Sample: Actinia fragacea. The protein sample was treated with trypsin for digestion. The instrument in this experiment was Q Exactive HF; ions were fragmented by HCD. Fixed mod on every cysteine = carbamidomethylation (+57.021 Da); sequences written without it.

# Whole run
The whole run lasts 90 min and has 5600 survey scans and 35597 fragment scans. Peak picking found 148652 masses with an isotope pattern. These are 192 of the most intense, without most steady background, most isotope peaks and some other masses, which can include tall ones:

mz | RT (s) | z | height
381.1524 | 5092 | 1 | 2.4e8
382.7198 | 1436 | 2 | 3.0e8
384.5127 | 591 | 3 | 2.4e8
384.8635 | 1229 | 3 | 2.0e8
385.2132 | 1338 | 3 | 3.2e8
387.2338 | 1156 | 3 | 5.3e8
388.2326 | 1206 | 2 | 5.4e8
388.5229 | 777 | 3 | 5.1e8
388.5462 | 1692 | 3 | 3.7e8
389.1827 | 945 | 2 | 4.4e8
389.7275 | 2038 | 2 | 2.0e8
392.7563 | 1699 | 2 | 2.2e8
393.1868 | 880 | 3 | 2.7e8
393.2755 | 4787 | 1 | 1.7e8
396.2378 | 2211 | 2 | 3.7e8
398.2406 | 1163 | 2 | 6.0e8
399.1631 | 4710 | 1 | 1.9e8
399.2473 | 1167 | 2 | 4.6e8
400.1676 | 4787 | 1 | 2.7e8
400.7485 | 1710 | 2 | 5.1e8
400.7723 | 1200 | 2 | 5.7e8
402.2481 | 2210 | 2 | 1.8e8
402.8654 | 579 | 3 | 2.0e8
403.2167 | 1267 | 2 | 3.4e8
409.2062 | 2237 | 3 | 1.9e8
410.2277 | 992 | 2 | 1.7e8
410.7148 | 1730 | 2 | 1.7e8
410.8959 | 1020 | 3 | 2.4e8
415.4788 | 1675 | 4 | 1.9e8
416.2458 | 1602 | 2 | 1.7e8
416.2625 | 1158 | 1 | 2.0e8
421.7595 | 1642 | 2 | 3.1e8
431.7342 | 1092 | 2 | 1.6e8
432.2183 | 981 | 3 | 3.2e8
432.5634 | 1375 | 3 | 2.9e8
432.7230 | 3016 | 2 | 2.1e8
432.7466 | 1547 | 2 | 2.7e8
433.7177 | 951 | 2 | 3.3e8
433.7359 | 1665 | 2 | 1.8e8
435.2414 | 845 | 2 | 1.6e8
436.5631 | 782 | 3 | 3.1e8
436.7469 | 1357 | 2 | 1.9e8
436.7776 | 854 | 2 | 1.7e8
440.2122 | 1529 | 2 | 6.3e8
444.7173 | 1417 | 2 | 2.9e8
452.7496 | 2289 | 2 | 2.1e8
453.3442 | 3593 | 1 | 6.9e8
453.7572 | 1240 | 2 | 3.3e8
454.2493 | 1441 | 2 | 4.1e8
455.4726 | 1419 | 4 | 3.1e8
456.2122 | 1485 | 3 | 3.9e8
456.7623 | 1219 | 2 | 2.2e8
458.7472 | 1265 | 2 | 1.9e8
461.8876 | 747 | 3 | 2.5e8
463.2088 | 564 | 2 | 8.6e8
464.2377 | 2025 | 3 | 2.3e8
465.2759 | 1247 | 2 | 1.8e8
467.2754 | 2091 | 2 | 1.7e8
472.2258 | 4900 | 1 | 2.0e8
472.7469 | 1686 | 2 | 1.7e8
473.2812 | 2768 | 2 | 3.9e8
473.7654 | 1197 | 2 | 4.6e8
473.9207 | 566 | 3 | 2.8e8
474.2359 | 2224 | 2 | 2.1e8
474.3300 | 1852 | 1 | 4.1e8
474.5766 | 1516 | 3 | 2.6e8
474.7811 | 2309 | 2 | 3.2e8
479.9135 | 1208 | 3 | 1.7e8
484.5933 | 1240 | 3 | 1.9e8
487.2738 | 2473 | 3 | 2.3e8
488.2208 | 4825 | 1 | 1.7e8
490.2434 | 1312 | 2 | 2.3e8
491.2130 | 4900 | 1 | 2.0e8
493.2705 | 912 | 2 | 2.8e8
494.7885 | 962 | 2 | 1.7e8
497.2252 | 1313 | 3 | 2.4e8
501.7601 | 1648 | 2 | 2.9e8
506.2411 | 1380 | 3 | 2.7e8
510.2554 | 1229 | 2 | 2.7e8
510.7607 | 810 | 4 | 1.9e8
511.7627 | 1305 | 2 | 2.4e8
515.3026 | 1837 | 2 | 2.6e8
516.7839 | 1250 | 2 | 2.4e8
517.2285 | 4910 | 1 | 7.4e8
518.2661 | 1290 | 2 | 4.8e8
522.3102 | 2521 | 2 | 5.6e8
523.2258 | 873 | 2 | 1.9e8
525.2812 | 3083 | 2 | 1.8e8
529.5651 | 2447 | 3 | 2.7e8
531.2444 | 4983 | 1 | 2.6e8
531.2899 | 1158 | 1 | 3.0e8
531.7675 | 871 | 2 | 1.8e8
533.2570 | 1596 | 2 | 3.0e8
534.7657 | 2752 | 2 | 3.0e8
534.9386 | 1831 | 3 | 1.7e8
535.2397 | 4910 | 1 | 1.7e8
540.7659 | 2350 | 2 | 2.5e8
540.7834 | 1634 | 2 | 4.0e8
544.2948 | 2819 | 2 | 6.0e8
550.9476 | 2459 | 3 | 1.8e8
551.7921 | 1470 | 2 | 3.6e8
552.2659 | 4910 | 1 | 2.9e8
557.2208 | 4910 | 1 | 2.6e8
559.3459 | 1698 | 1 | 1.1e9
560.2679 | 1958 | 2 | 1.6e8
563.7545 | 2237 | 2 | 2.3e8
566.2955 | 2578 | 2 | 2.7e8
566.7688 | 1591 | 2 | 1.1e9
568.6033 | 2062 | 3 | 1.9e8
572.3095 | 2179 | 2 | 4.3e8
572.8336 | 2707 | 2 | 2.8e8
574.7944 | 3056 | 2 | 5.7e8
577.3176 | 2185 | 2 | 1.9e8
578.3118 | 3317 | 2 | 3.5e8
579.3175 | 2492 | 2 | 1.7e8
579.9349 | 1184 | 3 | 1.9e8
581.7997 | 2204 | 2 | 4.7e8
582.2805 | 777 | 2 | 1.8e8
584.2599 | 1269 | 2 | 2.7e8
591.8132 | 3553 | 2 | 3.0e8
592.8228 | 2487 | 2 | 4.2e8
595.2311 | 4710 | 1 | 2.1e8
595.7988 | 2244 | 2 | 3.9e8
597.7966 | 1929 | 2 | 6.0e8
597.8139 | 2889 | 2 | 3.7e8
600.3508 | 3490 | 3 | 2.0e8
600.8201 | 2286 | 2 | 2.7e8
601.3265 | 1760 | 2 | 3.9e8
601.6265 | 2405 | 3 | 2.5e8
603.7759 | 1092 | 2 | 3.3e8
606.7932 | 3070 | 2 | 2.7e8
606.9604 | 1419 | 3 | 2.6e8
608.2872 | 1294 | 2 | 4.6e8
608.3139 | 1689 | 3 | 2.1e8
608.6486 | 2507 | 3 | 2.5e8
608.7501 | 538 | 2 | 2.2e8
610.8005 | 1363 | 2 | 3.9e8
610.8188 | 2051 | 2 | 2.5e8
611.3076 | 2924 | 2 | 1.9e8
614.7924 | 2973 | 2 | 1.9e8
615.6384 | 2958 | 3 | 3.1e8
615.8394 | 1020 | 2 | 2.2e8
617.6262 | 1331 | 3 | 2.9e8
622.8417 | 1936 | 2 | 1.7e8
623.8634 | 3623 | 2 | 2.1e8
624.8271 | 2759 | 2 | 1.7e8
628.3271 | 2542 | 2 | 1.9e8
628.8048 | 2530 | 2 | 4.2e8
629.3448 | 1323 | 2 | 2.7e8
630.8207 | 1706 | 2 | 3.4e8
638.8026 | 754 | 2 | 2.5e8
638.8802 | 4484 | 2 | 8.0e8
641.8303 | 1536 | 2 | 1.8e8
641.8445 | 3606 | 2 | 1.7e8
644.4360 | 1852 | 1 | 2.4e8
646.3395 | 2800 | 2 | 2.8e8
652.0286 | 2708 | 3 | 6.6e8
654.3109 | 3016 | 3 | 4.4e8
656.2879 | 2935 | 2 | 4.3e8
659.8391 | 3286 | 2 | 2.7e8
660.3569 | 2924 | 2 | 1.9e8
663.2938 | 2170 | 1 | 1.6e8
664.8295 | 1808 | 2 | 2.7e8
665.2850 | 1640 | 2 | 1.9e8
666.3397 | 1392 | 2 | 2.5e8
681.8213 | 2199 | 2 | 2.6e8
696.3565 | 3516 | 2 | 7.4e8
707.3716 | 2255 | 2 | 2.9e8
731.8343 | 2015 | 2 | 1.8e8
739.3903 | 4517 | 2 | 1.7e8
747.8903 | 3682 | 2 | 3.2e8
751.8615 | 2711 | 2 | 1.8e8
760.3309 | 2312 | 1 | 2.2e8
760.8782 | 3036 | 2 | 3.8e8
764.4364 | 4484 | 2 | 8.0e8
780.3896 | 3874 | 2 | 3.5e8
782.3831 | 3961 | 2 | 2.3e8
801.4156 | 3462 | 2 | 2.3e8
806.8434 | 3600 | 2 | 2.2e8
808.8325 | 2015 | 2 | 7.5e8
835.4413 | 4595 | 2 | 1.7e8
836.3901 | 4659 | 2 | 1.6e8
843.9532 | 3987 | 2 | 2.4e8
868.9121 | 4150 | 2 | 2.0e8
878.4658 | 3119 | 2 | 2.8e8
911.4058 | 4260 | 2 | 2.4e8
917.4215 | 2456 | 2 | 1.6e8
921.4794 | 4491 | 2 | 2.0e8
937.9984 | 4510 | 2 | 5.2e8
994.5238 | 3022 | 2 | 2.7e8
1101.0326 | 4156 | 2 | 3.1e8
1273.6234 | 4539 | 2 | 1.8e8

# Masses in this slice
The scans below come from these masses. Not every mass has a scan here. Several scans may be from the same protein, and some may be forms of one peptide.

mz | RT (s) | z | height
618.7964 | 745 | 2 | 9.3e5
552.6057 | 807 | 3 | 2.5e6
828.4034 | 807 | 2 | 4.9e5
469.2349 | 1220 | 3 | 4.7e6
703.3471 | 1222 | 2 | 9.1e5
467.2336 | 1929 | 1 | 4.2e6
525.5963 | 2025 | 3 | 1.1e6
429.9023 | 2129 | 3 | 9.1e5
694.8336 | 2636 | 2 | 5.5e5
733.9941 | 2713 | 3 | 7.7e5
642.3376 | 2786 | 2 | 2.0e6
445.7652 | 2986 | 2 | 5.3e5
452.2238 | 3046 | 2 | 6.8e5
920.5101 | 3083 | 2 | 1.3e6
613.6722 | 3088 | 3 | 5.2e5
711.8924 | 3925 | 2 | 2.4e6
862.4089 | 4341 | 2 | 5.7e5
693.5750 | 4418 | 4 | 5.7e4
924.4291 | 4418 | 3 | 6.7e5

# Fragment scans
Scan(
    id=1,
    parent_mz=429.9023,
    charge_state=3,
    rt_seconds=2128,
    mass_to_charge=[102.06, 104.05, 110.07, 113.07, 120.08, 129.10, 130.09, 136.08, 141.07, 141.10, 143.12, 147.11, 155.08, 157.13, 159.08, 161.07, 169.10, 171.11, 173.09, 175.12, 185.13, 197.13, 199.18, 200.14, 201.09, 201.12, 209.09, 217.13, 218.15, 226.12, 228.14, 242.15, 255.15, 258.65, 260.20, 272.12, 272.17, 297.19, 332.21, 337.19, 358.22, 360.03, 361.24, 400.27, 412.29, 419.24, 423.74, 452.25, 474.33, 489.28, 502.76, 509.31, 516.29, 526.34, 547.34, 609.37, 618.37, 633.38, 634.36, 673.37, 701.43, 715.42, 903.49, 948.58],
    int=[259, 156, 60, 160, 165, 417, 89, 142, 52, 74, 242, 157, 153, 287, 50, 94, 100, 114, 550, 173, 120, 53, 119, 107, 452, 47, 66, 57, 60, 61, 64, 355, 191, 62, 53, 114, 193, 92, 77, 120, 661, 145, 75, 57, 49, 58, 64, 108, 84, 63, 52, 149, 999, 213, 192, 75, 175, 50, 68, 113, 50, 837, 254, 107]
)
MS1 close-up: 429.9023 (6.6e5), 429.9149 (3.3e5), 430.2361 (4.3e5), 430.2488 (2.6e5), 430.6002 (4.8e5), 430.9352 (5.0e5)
Hits:
- AEAIGMPAFKPR | 99%
From: receptor protein-tyrosine kinase (LOC116297618, A0A6P8I1S7, Actinia tenebrosa)
Peak assignments:
175.12 y1
272.17 y2
400.27 y3
547.34 y4
618.37 y5
715.42 y6
358.22 y6++
423.74 y7++
903.49 y8
452.25 y8++
201.09 b2
272.12 b3
255.15 y2-NH3
173.09 a2
141.10 int. PA-CO
143.12 int. IG-CO
157.13 int. AI-CO
169.10 int. PA
171.11 int. IG
185.13 int. AI
242.15 int. AIG
102.06 immonium E
104.05 immonium M
120.08 immonium F
Probable second peptide in the scan: KLAVNM[+15.9949]VPFPR [z=3] - b4 412.29, y3 419.24, y4 516.29, b5 526.34, b6 673.37

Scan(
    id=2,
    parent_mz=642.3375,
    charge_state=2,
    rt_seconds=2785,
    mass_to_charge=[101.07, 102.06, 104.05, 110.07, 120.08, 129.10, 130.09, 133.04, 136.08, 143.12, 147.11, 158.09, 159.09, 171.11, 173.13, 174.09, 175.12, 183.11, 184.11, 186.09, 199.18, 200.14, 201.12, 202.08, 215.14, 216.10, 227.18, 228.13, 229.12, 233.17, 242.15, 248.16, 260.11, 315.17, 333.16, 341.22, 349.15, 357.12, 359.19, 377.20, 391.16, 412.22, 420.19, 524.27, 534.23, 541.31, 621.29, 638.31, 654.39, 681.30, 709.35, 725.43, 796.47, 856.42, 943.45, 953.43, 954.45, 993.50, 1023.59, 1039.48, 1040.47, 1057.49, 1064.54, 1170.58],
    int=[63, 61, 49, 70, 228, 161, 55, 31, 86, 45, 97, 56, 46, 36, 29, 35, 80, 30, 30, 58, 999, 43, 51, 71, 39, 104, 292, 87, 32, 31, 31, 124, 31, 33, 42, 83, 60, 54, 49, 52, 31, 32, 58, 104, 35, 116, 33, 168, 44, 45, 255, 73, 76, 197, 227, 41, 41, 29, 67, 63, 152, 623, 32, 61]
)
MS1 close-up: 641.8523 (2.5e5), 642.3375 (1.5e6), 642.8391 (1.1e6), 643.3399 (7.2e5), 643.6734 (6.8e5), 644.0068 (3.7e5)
Hits:
- IINSFANFETK | 99%
From: Epoxide hydrolase 1-like (LOC116306879, A0A6P8IZD5, Actinia tenebrosa)
Peak assignments:
147.11 y1
248.16 y2
377.20 y3
524.27 y4
638.31 y5
709.35 y6
856.42 y7
943.45 y8
1057.49 y9
1170.58 y10
227.18 b2
341.22 b3
129.10 y1-H2O
130.09 y1-NH3
359.19 y3-H2O
621.29 y5-NH3
1039.48 y9-H2O
1040.47 y9-NH3
199.18 a2
158.09 int. AN-CO
174.09 int. NS-CO
186.09 int. AN
200.14 int. IN-CO
202.08 int. NS
228.13 int. IN
315.17 int. INS
333.16 int. FAN
349.15 int. NSF
391.16 int. NFE
420.19 int. NSFA
102.06 immonium E
120.08 immonium F

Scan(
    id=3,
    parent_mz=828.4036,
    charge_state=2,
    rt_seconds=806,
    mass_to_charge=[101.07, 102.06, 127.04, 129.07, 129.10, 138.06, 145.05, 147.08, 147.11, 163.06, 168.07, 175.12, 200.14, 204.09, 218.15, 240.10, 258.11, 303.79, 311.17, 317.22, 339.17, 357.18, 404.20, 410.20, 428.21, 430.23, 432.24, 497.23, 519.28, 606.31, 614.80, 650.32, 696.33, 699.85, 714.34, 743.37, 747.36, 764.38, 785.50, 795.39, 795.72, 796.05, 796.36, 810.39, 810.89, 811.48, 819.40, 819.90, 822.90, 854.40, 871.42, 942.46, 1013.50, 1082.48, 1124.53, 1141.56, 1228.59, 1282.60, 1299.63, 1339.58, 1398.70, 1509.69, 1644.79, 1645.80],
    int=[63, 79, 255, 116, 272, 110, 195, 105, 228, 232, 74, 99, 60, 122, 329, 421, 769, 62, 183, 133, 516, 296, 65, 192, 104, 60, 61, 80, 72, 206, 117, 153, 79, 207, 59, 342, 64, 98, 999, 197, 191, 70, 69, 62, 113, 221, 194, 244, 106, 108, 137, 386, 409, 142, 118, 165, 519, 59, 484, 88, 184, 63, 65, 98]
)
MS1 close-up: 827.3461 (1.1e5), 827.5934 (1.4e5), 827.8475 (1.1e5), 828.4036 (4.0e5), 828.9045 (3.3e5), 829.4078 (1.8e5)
Hits:
- EQVASQAAQHSSDVAK | 99%
From: Caprin-1-like (LOC116302796, A0A6P8IND7, Actinia tenebrosa)
Peak assignments:
147.11 y1
218.15 y2
317.22 y3
432.24 y4
519.28 y5
606.31 y6
743.37 y7
871.42 y8
942.46 y9
1013.50 y10
1141.56 y11
1228.59 y12
614.80 y12++
1299.63 y13
650.32 y13++
1398.70 y14
699.85 y14++
258.11 b2
357.18 b3
428.21 b4
714.34 b7
1339.58 b13
1509.69 b15
129.10 y1-H2O
200.14 y2-H2O
854.40 y8-NH3
1124.53 y11-NH3
1282.60 y13-NH3
240.10 b2-H2O
339.17 b3-H2O
410.20 b4-H2O
497.23 b5-H2O
696.33 b7-H2O
102.06 a1
819.40 precursor-H2O++
101.07 immonium Q
819.90 precursor-H2O++ 13C

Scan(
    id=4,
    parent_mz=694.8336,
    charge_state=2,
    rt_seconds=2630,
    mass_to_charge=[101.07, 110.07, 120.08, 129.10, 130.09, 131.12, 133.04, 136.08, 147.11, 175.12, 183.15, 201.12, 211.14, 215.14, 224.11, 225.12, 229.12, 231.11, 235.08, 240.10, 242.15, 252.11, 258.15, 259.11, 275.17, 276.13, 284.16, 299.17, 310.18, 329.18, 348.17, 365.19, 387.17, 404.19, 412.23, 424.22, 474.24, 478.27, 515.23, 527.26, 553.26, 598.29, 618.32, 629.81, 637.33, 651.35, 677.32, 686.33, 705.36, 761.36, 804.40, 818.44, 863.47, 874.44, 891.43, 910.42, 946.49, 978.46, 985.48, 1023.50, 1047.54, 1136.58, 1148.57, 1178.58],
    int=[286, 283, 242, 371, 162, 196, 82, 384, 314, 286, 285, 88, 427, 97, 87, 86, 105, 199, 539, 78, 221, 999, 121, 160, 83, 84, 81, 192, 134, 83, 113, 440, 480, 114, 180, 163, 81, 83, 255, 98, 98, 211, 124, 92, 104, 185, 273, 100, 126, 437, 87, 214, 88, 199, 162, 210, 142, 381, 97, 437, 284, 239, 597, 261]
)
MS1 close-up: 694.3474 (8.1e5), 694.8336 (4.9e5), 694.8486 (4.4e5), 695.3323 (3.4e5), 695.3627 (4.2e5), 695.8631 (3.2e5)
Hits:
- [-17.0265]-QFQQLYADHQK | 99%
From: Caprin-1-like (LOC116302796, A0A6P8IND7, Actinia tenebrosa)
Peak assignments:
147.11 y1
275.17 y2
412.23 y3
527.26 y4
598.29 y5
761.36 y6
874.44 y7
259.11 b2
387.17 b3
515.23 b4
129.10 y1-H2O
130.09 y1-NH3
258.15 y2-NH3
985.48 y8-NH3
231.11 a2
404.19 int. FQQ
101.07 immonium Q
110.07 immonium H
120.08 immonium F
136.08 immonium Y

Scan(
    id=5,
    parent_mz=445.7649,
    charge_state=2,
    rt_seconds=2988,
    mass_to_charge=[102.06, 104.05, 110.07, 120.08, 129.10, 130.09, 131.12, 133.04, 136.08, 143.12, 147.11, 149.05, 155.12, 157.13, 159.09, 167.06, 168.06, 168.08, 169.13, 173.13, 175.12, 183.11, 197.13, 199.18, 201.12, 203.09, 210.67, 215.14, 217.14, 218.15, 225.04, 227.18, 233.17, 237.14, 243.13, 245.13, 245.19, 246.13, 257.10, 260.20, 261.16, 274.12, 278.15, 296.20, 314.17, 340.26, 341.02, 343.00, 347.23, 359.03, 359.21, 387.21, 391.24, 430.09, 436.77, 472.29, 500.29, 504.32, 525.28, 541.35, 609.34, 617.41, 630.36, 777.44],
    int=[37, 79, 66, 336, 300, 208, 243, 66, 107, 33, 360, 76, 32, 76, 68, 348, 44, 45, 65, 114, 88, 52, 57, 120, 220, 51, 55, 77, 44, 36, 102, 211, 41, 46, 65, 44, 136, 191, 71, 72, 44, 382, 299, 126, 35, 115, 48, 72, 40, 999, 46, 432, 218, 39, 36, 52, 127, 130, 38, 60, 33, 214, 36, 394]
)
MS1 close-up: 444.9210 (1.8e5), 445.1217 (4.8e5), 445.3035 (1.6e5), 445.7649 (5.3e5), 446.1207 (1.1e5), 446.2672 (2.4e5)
Hits:
- ICLIIMK | 99%
From: Uncharacterized protein LOC116305325 (LOC116305325, A0A6P8IVQ3, Actinia tenebrosa)
Peak assignments:
147.11 y1
278.15 y2
391.24 y3
504.32 y4
617.41 y5
777.44 y6
274.12 b2
387.21 b3
500.29 b4
129.10 y1-H2O
130.09 y1-NH3
246.13 a2
359.21 a3
472.29 a4
340.26 int. LII
104.05 immonium M
133.04 immonium C(cam)

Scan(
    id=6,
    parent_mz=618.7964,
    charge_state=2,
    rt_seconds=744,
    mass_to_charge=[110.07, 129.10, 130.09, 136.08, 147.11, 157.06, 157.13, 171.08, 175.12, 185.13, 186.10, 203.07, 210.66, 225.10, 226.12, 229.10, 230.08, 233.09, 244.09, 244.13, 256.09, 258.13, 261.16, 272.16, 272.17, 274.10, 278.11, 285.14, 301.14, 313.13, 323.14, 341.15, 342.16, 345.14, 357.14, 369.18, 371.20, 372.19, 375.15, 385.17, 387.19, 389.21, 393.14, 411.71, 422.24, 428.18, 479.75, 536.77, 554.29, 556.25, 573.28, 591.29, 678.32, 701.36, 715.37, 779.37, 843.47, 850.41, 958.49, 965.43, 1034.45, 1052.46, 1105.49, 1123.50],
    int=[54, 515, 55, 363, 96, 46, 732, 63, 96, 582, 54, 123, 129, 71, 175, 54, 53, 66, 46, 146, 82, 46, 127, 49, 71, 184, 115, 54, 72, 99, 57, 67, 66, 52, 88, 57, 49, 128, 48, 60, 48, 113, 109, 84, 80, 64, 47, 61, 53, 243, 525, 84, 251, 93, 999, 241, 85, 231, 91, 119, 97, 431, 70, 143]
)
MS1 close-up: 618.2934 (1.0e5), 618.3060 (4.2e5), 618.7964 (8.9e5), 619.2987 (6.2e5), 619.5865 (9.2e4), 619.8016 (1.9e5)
Hits: unassigned

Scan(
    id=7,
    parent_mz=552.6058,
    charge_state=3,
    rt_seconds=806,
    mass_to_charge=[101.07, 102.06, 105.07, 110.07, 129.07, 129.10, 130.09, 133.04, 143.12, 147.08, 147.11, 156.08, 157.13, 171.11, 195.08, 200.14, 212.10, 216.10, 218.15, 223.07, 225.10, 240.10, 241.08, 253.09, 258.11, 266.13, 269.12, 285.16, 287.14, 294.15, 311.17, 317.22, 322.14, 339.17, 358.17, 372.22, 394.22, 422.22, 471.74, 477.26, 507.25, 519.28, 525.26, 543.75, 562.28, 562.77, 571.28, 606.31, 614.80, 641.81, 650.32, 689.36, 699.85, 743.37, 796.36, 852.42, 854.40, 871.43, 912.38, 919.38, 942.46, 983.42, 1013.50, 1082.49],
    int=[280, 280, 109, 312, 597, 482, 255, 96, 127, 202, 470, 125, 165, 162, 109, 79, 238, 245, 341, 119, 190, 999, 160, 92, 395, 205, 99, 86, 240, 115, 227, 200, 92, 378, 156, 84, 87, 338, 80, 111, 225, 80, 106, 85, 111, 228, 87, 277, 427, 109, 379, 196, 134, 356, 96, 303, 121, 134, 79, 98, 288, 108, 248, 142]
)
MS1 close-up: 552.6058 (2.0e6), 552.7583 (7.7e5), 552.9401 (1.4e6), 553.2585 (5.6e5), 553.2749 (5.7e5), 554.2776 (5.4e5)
Same neutral mass as scan 3, at another charge and at about the same time. Recurring here: that scan's y6, y7, y8, y9, y10, y12++, y13++ and y14++.
Hits:
- EQVASQAAQHSSDVAK | 99%
From: Caprin-1-like (LOC116302796, A0A6P8IND7, Actinia tenebrosa)
Peak assignments:
147.11 y1
218.15 y2
317.22 y3
519.28 y5
606.31 y6
743.37 y7
871.43 y8
942.46 y9
471.74 y9++
1013.50 y10
507.25 y10++
571.28 y11++
614.80 y12++
650.32 y13++
699.85 y14++
258.11 b2
129.10 y1-H2O
130.09 y1-NH3
200.14 y2-H2O
854.40 y8-NH3
562.28 y11-H2O++
562.77 y11-NH3++
641.81 y13-NH3++
240.10 b2-H2O
241.08 b2-NH3
339.17 b3-H2O
102.06 a1
143.12 int. VA-CO
171.11 int. VA
216.10 int. SQ
225.10 int. HS
266.13 int. QH
269.12 int. ASQ-H2O
287.14 int. ASQ
358.17 int. ASQA
101.07 immonium Q
110.07 immonium H

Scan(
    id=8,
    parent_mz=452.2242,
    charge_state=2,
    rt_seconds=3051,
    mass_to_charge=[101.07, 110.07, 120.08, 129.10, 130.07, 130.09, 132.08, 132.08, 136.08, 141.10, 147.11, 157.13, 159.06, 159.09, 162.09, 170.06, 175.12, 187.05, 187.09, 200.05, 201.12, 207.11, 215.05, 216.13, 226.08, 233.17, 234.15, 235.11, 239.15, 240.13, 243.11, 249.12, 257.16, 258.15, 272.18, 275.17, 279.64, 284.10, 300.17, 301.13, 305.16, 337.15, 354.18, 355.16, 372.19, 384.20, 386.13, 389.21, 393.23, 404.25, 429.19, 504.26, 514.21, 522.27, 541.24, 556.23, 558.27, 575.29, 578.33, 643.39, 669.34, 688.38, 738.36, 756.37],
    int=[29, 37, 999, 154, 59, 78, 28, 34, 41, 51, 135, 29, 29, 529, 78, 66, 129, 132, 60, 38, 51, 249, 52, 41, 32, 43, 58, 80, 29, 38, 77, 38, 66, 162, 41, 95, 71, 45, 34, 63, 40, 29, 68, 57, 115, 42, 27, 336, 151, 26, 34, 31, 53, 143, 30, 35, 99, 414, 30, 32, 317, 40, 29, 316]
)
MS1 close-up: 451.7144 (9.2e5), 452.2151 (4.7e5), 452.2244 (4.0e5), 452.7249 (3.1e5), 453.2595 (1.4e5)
Hits:
- FSFEAFR | 99%
From: ZP domain-containing protein-like (LOC116286478, A0A6P8H0E9, Actinia tenebrosa)
Peak assignments:
175.12 y1
393.23 y3
522.27 y4
669.34 y5
756.37 y6
235.11 b2
305.16 y2-NH3
504.26 y4-H2O
738.36 y6-H2O
207.11 a2
354.18 a3
120.08 immonium F

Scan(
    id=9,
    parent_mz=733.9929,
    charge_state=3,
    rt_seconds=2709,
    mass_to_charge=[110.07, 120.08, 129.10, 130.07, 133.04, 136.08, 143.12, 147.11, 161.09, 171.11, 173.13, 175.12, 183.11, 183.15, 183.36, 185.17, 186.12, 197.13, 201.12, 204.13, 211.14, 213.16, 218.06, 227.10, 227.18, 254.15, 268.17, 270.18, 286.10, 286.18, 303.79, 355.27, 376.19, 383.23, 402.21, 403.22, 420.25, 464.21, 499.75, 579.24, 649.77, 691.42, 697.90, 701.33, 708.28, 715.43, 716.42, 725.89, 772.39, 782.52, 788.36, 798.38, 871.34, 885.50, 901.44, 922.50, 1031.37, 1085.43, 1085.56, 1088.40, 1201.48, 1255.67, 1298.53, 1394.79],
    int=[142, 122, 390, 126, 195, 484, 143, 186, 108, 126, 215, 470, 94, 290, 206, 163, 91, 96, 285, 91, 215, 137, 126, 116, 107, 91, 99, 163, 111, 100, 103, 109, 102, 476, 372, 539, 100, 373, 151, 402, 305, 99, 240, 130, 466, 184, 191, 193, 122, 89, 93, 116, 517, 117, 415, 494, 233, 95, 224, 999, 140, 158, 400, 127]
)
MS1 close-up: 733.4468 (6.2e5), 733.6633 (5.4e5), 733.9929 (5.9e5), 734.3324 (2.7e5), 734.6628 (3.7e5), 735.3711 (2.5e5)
Hits: no confident match

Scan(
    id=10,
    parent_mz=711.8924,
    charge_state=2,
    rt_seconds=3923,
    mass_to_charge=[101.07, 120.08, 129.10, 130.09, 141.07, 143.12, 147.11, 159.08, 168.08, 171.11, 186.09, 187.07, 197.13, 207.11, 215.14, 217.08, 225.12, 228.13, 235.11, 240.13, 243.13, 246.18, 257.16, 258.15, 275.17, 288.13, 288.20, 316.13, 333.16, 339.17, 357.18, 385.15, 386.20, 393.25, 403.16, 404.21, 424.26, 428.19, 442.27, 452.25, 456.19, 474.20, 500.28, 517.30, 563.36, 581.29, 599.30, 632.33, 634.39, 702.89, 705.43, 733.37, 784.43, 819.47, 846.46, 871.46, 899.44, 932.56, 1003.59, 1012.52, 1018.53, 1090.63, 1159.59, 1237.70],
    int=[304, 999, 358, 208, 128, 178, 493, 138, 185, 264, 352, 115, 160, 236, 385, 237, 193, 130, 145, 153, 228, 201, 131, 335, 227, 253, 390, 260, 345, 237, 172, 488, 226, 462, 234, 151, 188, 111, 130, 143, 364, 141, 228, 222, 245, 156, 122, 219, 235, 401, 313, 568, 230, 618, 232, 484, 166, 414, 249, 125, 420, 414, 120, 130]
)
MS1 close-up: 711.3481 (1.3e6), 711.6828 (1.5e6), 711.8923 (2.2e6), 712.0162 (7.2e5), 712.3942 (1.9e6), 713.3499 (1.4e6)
Hits:
- QGFSALNAAGIFVK | 99%
From: Epoxide hydrolase 1-like (LOC116306879, A0A6P8IZD5, Actinia tenebrosa)
Peak assignments:
147.11 y1
246.18 y2
393.25 y3
563.36 y5
634.39 y6
705.43 y7
819.47 y8
932.56 y9
1003.59 y10
1090.63 y11
1237.70 y12
186.09 b2
333.16 b3
129.10 y1-H2O
130.09 y1-NH3
168.08 b2-H2O
316.13 b3-NH3
403.16 b4-NH3
474.20 b5-NH3
899.44 b10-H2O
1012.52 b11-H2O
1159.59 b12-H2O
101.07 a1
702.89 precursor-H2O++
141.07 int. SA-H2O
143.12 int. GI-CO
159.08 int. SA
171.11 int. GI
207.11 int. FS-CO
228.13 int. LN
235.11 int. FS
386.20 int. SALN
120.08 immonium F

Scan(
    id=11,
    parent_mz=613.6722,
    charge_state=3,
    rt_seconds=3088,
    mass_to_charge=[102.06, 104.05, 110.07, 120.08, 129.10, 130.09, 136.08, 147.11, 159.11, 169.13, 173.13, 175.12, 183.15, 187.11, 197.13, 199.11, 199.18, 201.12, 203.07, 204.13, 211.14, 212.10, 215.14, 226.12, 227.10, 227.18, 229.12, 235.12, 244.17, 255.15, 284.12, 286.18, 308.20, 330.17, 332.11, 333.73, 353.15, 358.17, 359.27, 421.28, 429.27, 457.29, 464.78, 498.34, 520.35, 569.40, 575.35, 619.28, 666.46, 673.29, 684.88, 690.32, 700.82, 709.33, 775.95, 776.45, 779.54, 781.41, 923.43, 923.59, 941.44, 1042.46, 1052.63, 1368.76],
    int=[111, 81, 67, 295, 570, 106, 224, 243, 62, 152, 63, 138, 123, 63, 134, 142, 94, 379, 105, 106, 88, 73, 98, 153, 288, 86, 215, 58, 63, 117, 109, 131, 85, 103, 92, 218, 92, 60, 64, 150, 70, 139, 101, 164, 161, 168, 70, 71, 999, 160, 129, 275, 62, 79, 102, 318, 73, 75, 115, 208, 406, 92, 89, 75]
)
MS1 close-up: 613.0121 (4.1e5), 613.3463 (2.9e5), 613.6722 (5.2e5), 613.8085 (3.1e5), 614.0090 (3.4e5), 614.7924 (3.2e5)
Hits:
- NKDFNAPEGSLPPLLVK | 99%
From: Uncharacterized protein LOC116297910 (LOC116297910, A0A6P8I3Q6, Actinia tenebrosa)
Peak assignments:
147.11 y1
359.27 y3
569.40 y5
666.46 y6
333.73 y6++
779.54 y7
923.59 y9
1052.63 y10
575.35 y11++
358.17 b3
619.28 b5
690.32 b6
129.10 y1-H2O
130.09 y1-NH3
226.12 b2-NH3
673.29 b6-NH3
1042.46 b10-H2O
284.12 int. PEG
308.20 int. LPP
421.28 int. LPPL
520.35 int. PPLLV
102.06 immonium E
120.08 immonium F

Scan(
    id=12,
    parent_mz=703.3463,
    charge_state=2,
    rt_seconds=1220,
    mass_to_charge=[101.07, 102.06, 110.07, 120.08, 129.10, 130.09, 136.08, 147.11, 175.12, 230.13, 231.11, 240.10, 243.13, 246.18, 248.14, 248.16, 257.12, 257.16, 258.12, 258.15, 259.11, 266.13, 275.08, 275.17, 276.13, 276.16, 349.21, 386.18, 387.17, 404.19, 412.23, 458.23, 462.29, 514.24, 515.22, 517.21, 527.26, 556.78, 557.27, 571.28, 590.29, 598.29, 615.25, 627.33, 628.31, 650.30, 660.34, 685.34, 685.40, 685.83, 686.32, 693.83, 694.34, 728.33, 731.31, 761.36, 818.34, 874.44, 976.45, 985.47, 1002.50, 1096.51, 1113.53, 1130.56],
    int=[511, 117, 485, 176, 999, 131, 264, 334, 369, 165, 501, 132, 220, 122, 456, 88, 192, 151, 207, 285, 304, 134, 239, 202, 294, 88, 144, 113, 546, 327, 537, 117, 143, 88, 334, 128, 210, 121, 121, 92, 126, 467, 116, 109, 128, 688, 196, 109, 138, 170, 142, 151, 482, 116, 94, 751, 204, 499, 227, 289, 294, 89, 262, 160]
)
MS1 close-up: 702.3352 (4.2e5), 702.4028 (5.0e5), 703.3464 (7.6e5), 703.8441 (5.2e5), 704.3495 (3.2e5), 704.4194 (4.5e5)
Relative to scan 4, the neutral mass is about 17.03 Da heavier. Recurring here: that scan's y1, y2, y3, y4, y5, y6 and y7. Moved by the same mass: that scan's b2 to 276.13, b3 to 404.19.
Hits:
- QFQQLYADHQK | 99%
From: Caprin-1-like (LOC116302796, A0A6P8IND7, Actinia tenebrosa)
Peak assignments:
147.11 y1
275.17 y2
412.23 y3
527.26 y4
598.29 y5
761.36 y6
874.44 y7
1002.50 y8
1130.56 y9
276.13 b2
404.19 b3
129.10 y1-H2O
130.09 y1-NH3
257.16 y2-H2O
258.15 y2-NH3
985.47 y8-NH3
556.78 y9-H2O++
258.12 b2-H2O
259.11 b2-NH3
386.18 b3-H2O
387.17 b3-NH3
514.24 b4-H2O
515.22 b4-NH3
627.33 b5-H2O
628.31 b5-NH3
976.45 b8-H2O
101.07 a1
248.14 a2
694.34 precursor-H2O++
257.12 int. QQ
266.13 int. HQ
110.07 immonium H
120.08 immonium F
136.08 immonium Y

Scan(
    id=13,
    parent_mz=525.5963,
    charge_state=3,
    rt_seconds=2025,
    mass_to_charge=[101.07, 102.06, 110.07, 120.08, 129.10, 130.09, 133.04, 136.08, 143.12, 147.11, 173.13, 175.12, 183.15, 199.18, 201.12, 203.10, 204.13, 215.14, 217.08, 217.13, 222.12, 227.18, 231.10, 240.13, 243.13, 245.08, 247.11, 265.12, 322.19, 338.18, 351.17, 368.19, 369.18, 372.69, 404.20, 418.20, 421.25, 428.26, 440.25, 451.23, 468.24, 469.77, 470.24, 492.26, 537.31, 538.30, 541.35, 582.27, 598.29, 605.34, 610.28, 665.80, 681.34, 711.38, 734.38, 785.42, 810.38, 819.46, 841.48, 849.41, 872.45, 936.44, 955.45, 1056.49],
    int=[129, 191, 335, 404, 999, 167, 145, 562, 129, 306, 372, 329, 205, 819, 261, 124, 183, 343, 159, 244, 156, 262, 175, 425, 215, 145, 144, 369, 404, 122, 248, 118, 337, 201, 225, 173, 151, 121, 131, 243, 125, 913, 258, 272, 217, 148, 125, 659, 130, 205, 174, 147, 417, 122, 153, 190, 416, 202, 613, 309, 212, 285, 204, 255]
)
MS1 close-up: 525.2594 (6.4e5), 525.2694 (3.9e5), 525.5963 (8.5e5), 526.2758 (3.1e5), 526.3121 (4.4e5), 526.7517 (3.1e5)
Hits:
- LLEYTDEIQHEGK | 99%
From: Uncharacterized protein LOC116305325 (LOC116305325, A0A6P8IVQ3, Actinia tenebrosa)
Peak assignments:
147.11 y1
204.13 y2
470.24 y4
598.29 y5
711.38 y6
955.45 y8
1056.49 y9
610.28 y10++
227.18 b2
129.10 y1-H2O
130.09 y1-NH3
665.80 y11-H2O++
199.18 a2
101.07 immonium Q
102.06 immonium E
110.07 immonium H
136.08 immonium Y

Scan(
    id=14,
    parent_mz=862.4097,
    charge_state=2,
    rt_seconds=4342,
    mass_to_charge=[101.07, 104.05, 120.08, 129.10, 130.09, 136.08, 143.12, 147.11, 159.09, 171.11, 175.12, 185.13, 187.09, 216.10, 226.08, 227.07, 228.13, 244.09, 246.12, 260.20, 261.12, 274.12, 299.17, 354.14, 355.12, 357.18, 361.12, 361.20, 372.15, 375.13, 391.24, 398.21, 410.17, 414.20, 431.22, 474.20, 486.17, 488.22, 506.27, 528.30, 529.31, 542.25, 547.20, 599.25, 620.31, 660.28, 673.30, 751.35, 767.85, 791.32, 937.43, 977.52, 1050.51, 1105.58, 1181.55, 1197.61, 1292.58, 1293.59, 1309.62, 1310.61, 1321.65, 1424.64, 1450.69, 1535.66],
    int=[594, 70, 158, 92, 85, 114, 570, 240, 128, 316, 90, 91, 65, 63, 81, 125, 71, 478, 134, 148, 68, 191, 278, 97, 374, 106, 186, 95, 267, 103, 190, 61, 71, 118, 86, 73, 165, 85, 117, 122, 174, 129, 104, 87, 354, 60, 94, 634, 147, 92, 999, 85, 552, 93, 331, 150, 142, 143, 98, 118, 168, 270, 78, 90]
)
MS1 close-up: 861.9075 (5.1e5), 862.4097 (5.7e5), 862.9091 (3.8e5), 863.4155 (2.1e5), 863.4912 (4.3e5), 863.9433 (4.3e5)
Hits:
- SWESEQENLFIWR | 90%
From: Uncharacterized protein LOC116305325 (LOC116305325, A0A6P8IVQ3, Actinia tenebrosa)
Peak assignments:
175.12 y1
361.20 y2
977.52 y7
1105.58 y8
1321.65 y10
1450.69 y11
274.12 b2
246.12 a2
101.07 immonium Q
120.08 immonium F
159.09 immonium W

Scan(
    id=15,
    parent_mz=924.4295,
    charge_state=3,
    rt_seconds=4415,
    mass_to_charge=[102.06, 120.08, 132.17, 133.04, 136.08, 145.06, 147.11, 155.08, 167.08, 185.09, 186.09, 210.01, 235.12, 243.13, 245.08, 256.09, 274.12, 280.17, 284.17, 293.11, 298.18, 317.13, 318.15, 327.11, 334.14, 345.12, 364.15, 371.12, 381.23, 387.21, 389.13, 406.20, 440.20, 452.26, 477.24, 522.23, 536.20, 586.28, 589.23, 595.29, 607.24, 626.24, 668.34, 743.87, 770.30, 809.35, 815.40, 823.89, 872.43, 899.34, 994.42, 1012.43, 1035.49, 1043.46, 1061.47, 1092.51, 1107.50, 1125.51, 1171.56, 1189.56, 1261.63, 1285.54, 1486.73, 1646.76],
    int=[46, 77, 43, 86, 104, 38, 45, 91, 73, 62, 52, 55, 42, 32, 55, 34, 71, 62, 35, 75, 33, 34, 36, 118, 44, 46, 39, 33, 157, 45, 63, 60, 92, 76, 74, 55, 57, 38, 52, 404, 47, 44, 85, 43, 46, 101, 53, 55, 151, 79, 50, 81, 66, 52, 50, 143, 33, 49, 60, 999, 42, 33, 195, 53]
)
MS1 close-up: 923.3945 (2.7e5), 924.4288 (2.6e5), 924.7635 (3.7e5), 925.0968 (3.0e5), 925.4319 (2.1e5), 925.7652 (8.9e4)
Hits:
- GSEDFAYEIICPSIPGYGFSEAPHK | 99%
From: Epoxide hydrolase 1-like (LOC116306879, A0A6P8IZD5, Actinia tenebrosa)
Peak assignments:
147.11 y1
284.17 y2
381.23 y3
452.26 y4
668.34 y6
815.40 y7
872.43 y8
1035.49 y9
1092.51 y10
1189.56 y11
595.29 y11++
1486.73 y14
743.87 y14++
1646.76 y15
823.89 y15++
145.06 b2
389.13 b4
536.20 b5
607.24 b6
770.30 b7
899.34 b8
1012.43 b9
1125.51 b10
1285.54 b11
1171.56 y11-H2O
586.28 y11-H2O++
256.09 b3-H2O
371.12 b4-H2O
589.23 b6-H2O
994.42 b9-H2O
1107.50 b10-H2O
155.08 int. PG
167.08 int. PS-H2O
185.09 int. PS
235.12 int. PH
243.13 int. EI
245.08 int. ED
274.12 int. IC
280.17 int. PSI-H2O
293.11 int. YE
298.18 int. PSI
318.15 int. PGY
327.11 int. CPS-H2O
334.14 int. DFA
345.12 int. CPS
364.15 int. AYE
387.21 int. IIC
406.20 int. YEI
477.24 int. AYEI
522.23 int. PGYGF
102.06 immonium E
120.08 immonium F
133.04 immonium C(cam)
136.08 immonium Y

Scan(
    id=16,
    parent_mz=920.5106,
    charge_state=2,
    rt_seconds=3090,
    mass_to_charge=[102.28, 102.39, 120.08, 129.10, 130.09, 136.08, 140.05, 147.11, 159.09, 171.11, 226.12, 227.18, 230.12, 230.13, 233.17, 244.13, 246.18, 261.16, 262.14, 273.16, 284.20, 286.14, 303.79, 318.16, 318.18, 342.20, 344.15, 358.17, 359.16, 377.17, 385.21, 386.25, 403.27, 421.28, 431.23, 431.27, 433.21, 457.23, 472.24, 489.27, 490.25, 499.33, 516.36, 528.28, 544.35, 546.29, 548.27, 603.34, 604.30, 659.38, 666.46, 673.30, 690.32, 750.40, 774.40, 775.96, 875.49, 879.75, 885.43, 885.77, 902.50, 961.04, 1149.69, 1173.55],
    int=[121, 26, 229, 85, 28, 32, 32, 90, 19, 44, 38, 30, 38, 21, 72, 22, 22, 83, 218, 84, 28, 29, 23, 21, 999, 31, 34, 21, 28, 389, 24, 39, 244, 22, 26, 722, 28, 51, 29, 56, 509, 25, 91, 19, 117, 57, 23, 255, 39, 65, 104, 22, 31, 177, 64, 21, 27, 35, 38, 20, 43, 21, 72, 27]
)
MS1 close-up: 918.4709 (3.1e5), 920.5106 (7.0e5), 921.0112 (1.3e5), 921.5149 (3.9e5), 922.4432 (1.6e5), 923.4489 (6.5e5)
Hits:
- NKDFNAPEGSLPPLLVK as its M+1 isotope | 45%
- something unlisted | 55%
From: Uncharacterized protein LOC116297910 (LOC116297910, A0A6P8I3Q6, Actinia tenebrosa), if the peptide is right
Peak assignments:
147.11 y1
246.18 y2
666.46 y6
1149.69 y11
358.17 b3
690.32 b6
1173.55 b11
129.10 y1-H2O
130.09 y1-NH3
659.38 y13-NH3++
226.12 b2-NH3
673.30 b6-NH3
120.08 immonium F

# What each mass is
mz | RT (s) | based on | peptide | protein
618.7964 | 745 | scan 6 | not assigned | -
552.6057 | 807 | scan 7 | EQVASQAAQHSSDVAK | Caprin-1-like (A0A6P8IND7)
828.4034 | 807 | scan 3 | EQVASQAAQHSSDVAK | Caprin-1-like (A0A6P8IND7)
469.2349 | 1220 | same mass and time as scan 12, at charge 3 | QFQQLYADHQK | Caprin-1-like (A0A6P8IND7)
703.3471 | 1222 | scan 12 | QFQQLYADHQK | Caprin-1-like (A0A6P8IND7)
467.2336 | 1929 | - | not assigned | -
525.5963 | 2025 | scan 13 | LLEYTDEIQHEGK | Uncharacterized protein LOC116305325 (A0A6P8IVQ3)
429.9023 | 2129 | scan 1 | AEAIGMPAFKPR | receptor protein-tyrosine kinase (A0A6P8I1S7)
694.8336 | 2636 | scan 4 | [-17.0265]-QFQQLYADHQK | Caprin-1-like (A0A6P8IND7)
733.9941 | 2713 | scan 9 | not assigned | -
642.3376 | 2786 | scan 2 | IINSFANFETK | Epoxide hydrolase 1-like (A0A6P8IZD5)
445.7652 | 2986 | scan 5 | ICLIIMK | Uncharacterized protein LOC116305325 (A0A6P8IVQ3)
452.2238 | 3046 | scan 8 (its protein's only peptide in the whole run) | FSFEAFR | ZP domain-containing protein-like (A0A6P8H0E9) (rests on one peptide)
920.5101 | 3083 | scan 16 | NKDFNAPEGSLPPLLVK as its M+1 isotope (only a guess) | Uncharacterized protein LOC116297910 (A0A6P8I3Q6), if the peptide is right
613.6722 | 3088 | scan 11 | NKDFNAPEGSLPPLLVK | Uncharacterized protein LOC116297910 (A0A6P8I3Q6)
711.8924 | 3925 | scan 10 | QGFSALNAAGIFVK | Epoxide hydrolase 1-like (A0A6P8IZD5)
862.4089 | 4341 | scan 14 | SWESEQENLFIWR | Uncharacterized protein LOC116305325 (A0A6P8IVQ3)
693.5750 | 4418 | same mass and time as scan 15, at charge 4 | GSEDFAYEIICPSIPGYGFSEAPHK | Epoxide hydrolase 1-like (A0A6P8IZD5)
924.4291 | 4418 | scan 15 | GSEDFAYEIICPSIPGYGFSEAPHK | Epoxide hydrolase 1-like (A0A6P8IZD5)

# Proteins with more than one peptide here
- Scans 2, 10 and 15: 3 peptides of Epoxide hydrolase 1-like (LOC116306879, A0A6P8IZD5, Actinia tenebrosa). These scans cover residues 367-377 and 424-462 of its 695 residues.
- Scans 3, 4, 7 and 12: 2 peptides of Caprin-1-like (LOC116302796, A0A6P8IND7, Actinia tenebrosa). These scans cover residues 82-92 and 101-116 of its 453 residues.
- Scans 5, 13 and 14: 3 peptides of Uncharacterized protein LOC116305325 (LOC116305325, A0A6P8IVQ3, Actinia tenebrosa). These scans cover residues 191-203, 309-321 and 341-347 of its 487 residues.